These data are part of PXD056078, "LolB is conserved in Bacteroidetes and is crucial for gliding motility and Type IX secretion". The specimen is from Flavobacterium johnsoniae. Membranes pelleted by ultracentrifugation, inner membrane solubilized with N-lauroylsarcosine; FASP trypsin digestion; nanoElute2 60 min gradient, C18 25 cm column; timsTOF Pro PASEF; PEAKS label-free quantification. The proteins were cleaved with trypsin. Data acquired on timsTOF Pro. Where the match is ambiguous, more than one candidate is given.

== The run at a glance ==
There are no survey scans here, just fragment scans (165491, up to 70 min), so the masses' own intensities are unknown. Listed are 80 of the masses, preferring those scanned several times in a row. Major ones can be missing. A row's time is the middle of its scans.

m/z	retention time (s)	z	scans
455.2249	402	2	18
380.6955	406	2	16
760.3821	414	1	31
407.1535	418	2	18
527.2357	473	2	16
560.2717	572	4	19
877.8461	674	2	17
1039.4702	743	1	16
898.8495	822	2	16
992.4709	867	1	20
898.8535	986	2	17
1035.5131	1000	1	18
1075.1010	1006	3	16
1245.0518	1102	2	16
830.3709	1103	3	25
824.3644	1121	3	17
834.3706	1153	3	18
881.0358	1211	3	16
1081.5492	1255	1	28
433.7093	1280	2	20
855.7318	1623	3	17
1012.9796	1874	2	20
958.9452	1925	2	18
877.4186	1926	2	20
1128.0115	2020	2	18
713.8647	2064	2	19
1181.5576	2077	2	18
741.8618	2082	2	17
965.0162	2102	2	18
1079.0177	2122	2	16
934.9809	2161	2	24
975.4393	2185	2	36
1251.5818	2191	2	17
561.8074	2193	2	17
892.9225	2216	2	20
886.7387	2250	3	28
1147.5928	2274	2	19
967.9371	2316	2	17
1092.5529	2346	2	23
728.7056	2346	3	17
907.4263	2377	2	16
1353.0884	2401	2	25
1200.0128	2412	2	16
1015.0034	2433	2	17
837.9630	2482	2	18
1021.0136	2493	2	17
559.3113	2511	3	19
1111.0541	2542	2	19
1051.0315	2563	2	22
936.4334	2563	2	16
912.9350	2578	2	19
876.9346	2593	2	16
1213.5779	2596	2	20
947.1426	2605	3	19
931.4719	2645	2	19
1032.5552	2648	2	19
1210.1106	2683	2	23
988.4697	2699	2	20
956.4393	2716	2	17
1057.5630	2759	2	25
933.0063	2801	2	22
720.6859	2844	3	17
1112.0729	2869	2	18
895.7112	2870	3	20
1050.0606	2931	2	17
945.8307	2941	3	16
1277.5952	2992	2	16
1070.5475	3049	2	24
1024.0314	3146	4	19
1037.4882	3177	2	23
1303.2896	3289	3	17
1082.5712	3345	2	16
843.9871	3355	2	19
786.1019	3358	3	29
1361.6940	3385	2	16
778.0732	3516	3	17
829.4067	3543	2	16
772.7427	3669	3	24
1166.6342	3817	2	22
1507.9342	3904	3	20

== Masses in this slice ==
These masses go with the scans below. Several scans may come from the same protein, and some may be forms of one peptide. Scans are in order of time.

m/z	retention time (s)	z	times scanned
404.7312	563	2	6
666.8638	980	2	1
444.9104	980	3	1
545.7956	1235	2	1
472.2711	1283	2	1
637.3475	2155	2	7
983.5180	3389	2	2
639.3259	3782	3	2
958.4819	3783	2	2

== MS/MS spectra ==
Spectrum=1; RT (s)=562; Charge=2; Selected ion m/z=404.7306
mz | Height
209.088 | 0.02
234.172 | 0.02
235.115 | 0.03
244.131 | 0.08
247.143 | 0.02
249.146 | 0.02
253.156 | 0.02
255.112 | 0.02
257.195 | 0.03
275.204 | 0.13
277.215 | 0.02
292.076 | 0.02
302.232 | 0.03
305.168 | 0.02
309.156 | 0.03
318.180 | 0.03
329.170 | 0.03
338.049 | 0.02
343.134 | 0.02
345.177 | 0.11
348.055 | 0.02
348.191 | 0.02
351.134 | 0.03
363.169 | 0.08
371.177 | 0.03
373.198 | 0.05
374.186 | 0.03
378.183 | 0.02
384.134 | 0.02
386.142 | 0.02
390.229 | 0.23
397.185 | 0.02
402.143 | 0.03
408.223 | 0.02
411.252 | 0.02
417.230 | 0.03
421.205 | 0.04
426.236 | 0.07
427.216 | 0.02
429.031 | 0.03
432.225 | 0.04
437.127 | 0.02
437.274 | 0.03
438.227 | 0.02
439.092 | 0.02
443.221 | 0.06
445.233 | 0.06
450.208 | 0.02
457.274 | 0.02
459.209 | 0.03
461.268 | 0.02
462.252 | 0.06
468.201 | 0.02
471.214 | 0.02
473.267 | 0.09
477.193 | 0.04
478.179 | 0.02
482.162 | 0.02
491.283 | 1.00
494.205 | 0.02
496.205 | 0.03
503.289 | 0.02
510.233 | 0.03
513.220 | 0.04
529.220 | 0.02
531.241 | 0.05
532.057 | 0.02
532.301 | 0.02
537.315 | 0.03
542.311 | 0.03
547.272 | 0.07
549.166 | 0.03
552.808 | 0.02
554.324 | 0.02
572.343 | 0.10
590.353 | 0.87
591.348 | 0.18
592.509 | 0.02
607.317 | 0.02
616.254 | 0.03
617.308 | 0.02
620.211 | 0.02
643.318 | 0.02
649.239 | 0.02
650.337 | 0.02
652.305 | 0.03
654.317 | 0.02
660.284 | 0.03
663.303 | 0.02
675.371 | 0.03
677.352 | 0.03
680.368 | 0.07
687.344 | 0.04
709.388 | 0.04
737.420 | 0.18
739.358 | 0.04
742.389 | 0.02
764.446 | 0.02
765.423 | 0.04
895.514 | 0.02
Peak assignments: y2 = 275.204, y3 = 390.229, y4 = 491.283, y5 = 590.353, y6 = 737.420, b3 = 318.180, y2-H2O = 257.195, y4-H2O = 473.267, y5-H2O = 572.343, int(DK) = 244.131, int(FV) = 247.143, int(TDK) = 345.177, int(FVT) = 348.191
Candidate: AFVTDKK [99%]
Source protein: Pyridine nucleotide-disulfide oxidoreductase (BKM63_03980, A0A1J7CUS1)

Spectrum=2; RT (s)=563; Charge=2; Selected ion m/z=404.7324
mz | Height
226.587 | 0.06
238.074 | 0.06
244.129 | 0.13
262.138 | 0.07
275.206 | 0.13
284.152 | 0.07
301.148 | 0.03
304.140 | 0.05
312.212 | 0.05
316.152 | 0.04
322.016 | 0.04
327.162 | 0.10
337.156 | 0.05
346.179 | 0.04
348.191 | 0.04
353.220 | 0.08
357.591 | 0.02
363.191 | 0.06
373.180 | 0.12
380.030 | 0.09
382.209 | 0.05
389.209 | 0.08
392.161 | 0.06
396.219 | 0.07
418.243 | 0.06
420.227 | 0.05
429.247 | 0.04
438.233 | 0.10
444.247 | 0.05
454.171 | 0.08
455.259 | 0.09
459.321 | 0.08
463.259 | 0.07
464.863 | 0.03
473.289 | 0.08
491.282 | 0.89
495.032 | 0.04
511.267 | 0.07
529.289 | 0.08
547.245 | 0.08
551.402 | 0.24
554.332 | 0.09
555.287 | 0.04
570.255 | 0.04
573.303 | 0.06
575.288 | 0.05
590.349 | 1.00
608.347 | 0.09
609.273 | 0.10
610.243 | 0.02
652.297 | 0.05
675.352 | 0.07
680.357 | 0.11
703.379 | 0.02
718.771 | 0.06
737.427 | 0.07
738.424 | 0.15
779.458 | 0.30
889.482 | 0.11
Same precursor as scan 1 and at about the same time. Shared peaks include that scan's y2, y4, y5 and y6.
Peak assignments: y2 = 275.206, y4 = 491.282, y5 = 590.349, y6 = 737.427, precursor-NH3^2 = 396.219, int(VTD) = 316.152, int(FVT) = 348.191, int(VTDK) = 444.247
Candidate: AFVTDKK [85%]
Source protein: Pyridine nucleotide-disulfide oxidoreductase (BKM63_03980, A0A1J7CUS1)

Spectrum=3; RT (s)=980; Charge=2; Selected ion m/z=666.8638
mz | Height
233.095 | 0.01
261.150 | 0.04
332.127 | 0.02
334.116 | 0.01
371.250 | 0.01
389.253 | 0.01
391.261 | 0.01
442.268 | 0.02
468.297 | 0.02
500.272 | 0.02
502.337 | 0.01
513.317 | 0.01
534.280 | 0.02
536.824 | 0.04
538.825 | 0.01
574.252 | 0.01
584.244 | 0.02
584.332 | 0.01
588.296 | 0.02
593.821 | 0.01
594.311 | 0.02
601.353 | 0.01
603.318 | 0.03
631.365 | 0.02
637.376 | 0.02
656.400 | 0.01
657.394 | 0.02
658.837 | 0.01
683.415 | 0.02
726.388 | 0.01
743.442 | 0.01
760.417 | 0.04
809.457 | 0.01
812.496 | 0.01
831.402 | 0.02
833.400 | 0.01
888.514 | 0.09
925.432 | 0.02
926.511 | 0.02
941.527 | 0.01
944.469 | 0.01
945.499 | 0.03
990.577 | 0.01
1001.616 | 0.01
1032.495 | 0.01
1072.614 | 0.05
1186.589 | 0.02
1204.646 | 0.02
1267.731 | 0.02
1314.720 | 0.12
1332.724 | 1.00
Peak assignments: y3 = 389.253, y4 = 502.337, y5 = 631.365, y6 = 760.417, y7 = 888.514, y8 = 1001.616, y9^2 = 536.824, y10^2 = 601.353, b3 = 332.127, b7 = 831.402, b8 = 944.469, b10^2 = 593.821, a2 = 233.095, precursor = 1332.724
Candidate: MEALKEELKNK [99%]
Source protein: Acyl carrier protein (BKM63_06440, A0A1J7BUY3)

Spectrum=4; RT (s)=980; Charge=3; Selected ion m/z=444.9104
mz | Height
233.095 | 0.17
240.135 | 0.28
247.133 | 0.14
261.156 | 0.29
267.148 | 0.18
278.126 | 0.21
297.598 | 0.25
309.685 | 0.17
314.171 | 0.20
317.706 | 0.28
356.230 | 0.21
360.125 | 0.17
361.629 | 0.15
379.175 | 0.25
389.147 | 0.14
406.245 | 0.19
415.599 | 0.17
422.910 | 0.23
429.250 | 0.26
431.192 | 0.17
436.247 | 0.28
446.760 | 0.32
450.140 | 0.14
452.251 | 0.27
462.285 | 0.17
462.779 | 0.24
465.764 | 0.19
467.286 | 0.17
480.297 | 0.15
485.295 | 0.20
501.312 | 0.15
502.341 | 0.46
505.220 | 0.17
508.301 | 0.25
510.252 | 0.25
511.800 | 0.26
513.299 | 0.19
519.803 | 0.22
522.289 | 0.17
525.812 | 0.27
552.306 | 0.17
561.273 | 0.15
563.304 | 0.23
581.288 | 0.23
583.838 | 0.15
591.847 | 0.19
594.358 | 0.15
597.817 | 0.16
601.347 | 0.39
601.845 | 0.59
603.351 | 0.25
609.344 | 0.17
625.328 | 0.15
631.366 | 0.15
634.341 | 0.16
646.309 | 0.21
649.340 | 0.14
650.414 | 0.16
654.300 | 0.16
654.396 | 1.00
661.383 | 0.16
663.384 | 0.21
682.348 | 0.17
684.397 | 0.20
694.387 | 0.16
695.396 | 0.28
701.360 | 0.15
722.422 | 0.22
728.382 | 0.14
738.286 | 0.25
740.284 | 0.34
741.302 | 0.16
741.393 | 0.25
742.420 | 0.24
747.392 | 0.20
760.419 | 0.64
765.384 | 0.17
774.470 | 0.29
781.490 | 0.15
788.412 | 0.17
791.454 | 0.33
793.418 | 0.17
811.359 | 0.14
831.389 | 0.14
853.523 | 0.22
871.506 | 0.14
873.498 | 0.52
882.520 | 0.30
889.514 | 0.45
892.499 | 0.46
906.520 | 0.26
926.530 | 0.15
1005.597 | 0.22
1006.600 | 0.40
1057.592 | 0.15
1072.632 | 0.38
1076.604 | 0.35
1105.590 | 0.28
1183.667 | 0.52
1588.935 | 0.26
The same neutral mass as scan 3, in a different charge state and at about the same time. The peaks in common include scan 3's b7, y4, y5, y6 and y10^2.
Peak assignments: y2 = 261.156, y4 = 502.341, y5 = 631.366, y6 = 760.419, y8^2 = 501.312, y9 = 1072.632, y10^2 = 601.347, b7 = 831.389, y6-H2O = 742.420, y7-NH3^2 = 436.247, y10-H2O = 1183.667, a2 = 233.095
Candidate: MEALKEELKNK [99%]
Source protein: Acyl carrier protein (BKM63_06440, A0A1J7BUY3)

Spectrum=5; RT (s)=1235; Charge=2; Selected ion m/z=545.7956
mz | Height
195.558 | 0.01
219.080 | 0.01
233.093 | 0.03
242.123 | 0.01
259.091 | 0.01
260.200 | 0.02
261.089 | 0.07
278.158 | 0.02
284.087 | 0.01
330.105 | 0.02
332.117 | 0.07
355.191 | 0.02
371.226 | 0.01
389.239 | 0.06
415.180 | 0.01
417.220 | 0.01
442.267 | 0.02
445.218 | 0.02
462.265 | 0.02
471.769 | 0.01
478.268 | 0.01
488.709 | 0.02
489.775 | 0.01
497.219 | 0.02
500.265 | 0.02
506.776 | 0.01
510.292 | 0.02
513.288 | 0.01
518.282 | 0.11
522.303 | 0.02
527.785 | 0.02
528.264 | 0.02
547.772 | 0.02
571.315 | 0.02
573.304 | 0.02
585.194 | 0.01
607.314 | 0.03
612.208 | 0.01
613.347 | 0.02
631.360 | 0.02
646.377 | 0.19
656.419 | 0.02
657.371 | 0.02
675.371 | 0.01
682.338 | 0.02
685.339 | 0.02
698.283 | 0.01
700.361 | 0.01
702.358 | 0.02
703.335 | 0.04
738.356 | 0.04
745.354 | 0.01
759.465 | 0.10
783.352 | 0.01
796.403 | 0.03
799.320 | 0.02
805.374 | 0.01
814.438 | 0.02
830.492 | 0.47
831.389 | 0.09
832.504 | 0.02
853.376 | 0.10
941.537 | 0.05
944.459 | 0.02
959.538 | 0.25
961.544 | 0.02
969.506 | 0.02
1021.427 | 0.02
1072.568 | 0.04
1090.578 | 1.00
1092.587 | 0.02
Against scan 4, this peptide measures about 242.13 Da lighter. Shared peaks include that scan's b7. Shifted by that mass: that scan's y5 to 389.239 (y3 here), y6 to 518.282 (y4 here), y9 to 830.492 (y7 here).
Peak assignments: y2 = 260.200, y3 = 389.239, y4 = 518.282, y5 = 646.377, y6 = 759.465, y7 = 830.492, y8 = 959.538, b2 = 261.089, b4 = 445.218, b5 = 573.304, b6 = 702.358, b7 = 831.389, b8 = 944.459, y3-H2O = 371.226, y4-H2O = 500.265, y8-H2O = 941.537, y8-NH3^2 = 471.769, a2 = 233.093, precursor = 1090.578, int(EE) = 259.091, int(EALK) = 442.267
Candidate: MEALKEELK [99%]
Source protein: Acyl carrier protein (BKM63_06440, A0A1J7BUY3)

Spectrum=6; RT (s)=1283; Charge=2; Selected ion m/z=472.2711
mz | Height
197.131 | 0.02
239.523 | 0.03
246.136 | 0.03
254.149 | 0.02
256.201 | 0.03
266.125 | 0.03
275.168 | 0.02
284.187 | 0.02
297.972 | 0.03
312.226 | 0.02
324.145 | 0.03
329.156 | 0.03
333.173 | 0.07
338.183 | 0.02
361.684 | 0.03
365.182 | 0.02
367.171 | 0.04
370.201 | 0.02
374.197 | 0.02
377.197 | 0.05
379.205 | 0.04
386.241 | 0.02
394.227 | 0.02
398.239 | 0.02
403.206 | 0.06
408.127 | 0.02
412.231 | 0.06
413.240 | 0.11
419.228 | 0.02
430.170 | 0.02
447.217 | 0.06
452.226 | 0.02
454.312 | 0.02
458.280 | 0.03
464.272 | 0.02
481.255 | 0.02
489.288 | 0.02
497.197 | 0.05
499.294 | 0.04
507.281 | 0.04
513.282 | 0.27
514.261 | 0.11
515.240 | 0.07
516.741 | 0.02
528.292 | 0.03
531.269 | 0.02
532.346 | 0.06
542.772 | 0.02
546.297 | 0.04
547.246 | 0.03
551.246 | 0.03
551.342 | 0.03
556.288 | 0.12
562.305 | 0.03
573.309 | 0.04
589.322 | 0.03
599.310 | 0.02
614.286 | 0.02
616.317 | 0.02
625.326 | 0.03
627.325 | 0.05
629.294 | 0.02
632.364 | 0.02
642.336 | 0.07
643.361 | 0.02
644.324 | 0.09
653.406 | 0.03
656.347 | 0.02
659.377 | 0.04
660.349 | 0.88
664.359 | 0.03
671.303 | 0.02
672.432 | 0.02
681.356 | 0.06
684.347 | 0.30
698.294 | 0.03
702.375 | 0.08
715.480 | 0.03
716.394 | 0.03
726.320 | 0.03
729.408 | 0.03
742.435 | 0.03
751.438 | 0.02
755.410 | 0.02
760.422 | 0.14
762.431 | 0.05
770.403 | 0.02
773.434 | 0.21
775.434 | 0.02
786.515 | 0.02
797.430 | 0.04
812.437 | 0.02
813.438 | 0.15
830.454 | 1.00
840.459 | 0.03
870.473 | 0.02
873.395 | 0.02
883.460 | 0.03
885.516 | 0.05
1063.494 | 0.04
Peak assignments: y2 = 275.168, y3 = 412.231, y4 = 513.282, y5 = 660.349, y6 = 773.434, y7 = 830.454, b7 = 797.430, y5-H2O = 642.336, y7-H2O = 812.437, y7-NH3 = 813.438, a3 = 256.201, int(HQ) = 266.125, int(THQ) = 367.171, int(GIFT) = 419.228
Candidate: IGIFTHQK [99%]
Source protein: Pyridine nucleotide-disulfide oxidoreductase (BKM63_03980, A0A1J7CUS1)

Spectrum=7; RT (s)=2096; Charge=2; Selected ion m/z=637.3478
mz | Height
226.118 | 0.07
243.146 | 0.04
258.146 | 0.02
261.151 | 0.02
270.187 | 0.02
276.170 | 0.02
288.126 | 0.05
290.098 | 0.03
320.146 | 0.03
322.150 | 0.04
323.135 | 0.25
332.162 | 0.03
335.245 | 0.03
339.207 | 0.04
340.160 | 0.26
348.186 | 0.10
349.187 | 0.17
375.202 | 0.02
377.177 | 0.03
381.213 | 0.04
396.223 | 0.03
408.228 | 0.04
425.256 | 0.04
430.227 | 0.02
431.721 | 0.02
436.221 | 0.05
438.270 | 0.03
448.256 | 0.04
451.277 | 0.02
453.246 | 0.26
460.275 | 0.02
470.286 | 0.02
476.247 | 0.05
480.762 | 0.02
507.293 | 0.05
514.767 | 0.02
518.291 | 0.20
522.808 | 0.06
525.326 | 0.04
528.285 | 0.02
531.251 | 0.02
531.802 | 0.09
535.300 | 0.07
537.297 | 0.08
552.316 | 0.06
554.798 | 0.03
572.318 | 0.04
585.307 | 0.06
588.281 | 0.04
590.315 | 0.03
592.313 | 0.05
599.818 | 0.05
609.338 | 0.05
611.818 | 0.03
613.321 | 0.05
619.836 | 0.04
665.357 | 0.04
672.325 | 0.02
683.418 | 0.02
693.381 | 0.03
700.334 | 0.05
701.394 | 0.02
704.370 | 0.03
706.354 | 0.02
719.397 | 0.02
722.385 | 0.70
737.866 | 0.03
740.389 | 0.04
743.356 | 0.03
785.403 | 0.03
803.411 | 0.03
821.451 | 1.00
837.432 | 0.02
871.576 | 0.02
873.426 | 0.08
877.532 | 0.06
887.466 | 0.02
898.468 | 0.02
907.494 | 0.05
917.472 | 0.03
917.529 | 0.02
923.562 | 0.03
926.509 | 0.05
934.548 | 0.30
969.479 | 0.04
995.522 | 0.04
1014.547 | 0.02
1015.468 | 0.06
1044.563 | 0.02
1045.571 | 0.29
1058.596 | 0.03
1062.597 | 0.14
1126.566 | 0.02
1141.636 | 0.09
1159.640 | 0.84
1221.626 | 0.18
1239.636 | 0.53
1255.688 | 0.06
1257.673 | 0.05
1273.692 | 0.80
Peak assignments: y2 = 261.151, y3 = 348.186, y5 = 518.291, y6 = 665.357, y7 = 722.385, y8 = 821.451, y9 = 934.548, y10 = 1062.597, y10^2 = 531.802, y11 = 1159.640, b3 = 340.160, b4 = 453.246, b5 = 552.316, b6 = 609.338, b9 = 926.509, y2-H2O = 243.146, y7-H2O = 704.370, y10-H2O = 1044.563, y10-NH3 = 1045.571, y11-H2O = 1141.636, b3-H2O = 322.150, b3-NH3 = 323.135, b4-NH3 = 436.221, b6-NH3 = 592.313, b10-H2O = 995.522, precursor = 1273.692, int(PQ) = 226.118, int(GIS) = 258.146, int(GFGI) = 375.202, int(PQIV) = 438.270
Candidate: NPQIVGFGISNK [99%]
Source protein: Tryptophan synthase alpha chain (trpA, A5FA76)

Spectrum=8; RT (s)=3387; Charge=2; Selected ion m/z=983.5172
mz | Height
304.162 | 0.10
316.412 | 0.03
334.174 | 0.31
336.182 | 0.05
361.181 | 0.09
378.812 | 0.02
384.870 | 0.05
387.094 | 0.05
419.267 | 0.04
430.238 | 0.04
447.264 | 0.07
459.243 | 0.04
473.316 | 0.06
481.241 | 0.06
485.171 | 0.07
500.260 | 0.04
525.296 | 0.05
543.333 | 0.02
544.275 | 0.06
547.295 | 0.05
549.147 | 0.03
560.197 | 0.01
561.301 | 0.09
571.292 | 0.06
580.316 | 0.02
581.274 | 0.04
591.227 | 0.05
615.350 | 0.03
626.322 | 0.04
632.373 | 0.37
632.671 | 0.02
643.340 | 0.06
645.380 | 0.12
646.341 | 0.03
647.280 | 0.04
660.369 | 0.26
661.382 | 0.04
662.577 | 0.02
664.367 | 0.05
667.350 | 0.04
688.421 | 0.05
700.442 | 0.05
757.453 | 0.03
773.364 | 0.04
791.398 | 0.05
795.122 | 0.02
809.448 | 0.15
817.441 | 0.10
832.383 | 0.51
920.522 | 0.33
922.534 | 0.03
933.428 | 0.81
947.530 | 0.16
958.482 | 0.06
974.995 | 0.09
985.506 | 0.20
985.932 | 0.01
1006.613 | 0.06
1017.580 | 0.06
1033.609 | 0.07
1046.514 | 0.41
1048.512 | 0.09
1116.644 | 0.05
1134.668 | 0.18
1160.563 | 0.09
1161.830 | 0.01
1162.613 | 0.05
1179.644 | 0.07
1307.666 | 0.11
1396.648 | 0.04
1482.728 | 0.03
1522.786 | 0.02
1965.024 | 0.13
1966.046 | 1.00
Peak assignments: y2 = 304.162, y7 = 832.383, y8 = 933.428, y9 = 1046.514, b3 = 334.174, b4 = 447.264, b5 = 561.301, b6 = 660.369, b8 = 920.522, b9 = 1033.609, b10 = 1134.668, y10-H2O^2 = 571.292, b5-NH3 = 544.275, b6-NH3 = 643.340, b10-H2O = 1116.644, a4 = 419.267, a6 = 632.373, precursor-NH3^2 = 974.995, int(VFLI) = 473.316
Candidate: YGLINVFLITPQTSDER [99%]
Source protein: Tryptophan synthase alpha chain (trpA, A5FA76)

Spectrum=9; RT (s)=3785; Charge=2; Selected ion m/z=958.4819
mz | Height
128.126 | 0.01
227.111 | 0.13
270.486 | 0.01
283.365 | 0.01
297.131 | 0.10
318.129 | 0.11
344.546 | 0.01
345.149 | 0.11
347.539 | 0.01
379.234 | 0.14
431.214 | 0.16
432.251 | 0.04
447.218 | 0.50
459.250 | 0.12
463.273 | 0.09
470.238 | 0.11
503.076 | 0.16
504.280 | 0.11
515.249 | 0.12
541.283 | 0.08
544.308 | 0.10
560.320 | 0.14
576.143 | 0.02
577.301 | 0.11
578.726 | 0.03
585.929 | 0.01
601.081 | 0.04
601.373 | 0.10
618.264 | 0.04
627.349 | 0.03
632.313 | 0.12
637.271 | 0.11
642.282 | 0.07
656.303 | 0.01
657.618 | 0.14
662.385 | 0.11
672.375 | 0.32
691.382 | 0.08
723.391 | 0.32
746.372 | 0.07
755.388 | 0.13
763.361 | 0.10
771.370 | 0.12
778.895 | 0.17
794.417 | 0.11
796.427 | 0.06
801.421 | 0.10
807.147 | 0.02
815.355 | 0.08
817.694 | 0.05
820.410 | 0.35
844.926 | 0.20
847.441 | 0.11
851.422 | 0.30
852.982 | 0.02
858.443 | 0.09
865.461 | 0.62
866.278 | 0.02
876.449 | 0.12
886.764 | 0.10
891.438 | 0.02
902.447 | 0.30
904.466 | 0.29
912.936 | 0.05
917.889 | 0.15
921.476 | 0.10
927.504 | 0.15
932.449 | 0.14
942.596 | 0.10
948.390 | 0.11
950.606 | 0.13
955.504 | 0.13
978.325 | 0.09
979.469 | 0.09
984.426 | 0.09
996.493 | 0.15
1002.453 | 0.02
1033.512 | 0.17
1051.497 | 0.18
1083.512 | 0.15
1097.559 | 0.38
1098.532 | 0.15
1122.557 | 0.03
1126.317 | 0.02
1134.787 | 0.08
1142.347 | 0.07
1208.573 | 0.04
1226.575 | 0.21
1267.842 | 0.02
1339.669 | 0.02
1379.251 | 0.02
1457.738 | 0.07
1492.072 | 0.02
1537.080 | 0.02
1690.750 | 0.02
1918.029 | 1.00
Peak assignments: y5 = 560.320, y6 = 723.391, y7 = 794.417, y8 = 865.461, y9 = 996.493, y10 = 1097.559, y11 = 1226.575, y12 = 1339.669, y15^2 = 851.422, b5 = 577.301, b9 = 1051.497, b10 = 1122.557, y8-H2O = 847.441, y9-NH3 = 979.469, y11-H2O = 1208.573, b6-H2O = 672.375, b7-H2O = 801.421, b8-H2O = 902.447, b9-H2O = 1033.512, int(SIET) = 431.214
Candidate: TIFQSIETMAAYISANR [99%]
Source protein: Acyl carrier protein (BKM63_06440, A0A1J7BUY3)

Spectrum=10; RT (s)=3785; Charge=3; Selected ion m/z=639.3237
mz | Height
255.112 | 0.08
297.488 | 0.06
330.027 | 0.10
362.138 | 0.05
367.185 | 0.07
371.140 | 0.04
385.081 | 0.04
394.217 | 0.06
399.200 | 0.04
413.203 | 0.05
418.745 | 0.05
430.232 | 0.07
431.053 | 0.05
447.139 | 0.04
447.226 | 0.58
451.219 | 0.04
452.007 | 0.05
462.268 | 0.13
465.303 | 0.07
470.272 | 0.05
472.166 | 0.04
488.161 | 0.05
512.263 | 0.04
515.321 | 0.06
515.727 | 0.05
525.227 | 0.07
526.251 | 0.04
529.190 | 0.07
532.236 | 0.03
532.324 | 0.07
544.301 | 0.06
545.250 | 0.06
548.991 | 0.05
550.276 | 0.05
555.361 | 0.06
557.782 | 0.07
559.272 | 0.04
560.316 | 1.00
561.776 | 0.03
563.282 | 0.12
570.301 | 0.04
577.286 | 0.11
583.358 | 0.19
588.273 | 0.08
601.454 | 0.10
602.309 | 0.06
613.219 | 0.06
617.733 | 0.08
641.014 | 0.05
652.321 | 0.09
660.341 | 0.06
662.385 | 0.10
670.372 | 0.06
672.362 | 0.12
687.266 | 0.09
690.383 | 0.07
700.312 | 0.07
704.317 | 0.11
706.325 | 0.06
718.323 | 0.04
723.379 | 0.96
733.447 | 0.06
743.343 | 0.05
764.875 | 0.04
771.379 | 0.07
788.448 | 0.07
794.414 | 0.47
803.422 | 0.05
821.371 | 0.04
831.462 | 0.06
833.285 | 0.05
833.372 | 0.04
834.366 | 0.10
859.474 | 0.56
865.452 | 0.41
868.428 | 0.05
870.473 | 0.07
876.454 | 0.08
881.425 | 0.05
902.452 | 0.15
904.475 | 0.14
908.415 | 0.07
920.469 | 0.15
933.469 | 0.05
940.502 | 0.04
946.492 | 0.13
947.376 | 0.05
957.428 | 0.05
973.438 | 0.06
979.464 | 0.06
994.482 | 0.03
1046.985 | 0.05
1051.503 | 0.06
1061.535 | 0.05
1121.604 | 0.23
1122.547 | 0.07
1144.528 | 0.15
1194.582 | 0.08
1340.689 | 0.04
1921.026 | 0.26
Same neutral mass as scan 9, at another charge and at about the same time. Shared peaks include scan 9's b9, b10, y5, y6, y7 and y8.
Peak assignments: y4 = 447.226, y5 = 560.316, y6 = 723.379, y7 = 794.414, y8 = 865.452, b6 = 690.383, b8 = 920.469, b9 = 1051.503, b10 = 1122.547, y9-NH3 = 979.464, b6-H2O = 672.362, b8-H2O = 902.452, a6 = 662.385, int(ETM) = 362.138
Candidate: TIFQSIETMAAYISANR [90%]
Source protein: Acyl carrier protein (BKM63_06440, A0A1J7BUY3)

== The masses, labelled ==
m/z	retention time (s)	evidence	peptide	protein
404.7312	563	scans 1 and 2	AFVTDKK	Pyridine nucleotide-disulfide oxidoreductase (A0A1J7CUS1)
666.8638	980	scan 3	MEALKEELKNK	Acyl carrier protein (A0A1J7BUY3)
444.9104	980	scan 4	MEALKEELKNK	Acyl carrier protein (A0A1J7BUY3)
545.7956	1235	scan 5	MEALKEELK	Acyl carrier protein (A0A1J7BUY3)
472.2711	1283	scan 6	IGIFTHQK	Pyridine nucleotide-disulfide oxidoreductase (A0A1J7CUS1)
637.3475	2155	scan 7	NPQIVGFGISNK	trpA
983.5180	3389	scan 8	YGLINVFLITPQTSDER	trpA
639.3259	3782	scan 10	TIFQSIETMAAYISANR	Acyl carrier protein (A0A1J7BUY3)
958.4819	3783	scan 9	TIFQSIETMAAYISANR	Acyl carrier protein (A0A1J7BUY3)

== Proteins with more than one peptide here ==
- Scans 1, 2 and 6: 2 peptides of Pyridine nucleotide-disulfide oxidoreductase (BKM63_03980, A0A1J7CUS1). These scans cover residues 27-41 of its 201 residues.
- Scans 3, 4, 5, 9 and 10: 3 peptides of Acyl carrier protein (BKM63_06440, A0A1J7BUY3). These scans cover residues 1-11 and 67-83 of its 85 residues.
- Scans 7 and 8: 2 peptides of Tryptophan synthase alpha chain (trpA, A5FA76). These scans cover residues 142-158 and 203-214 of its 253 residues.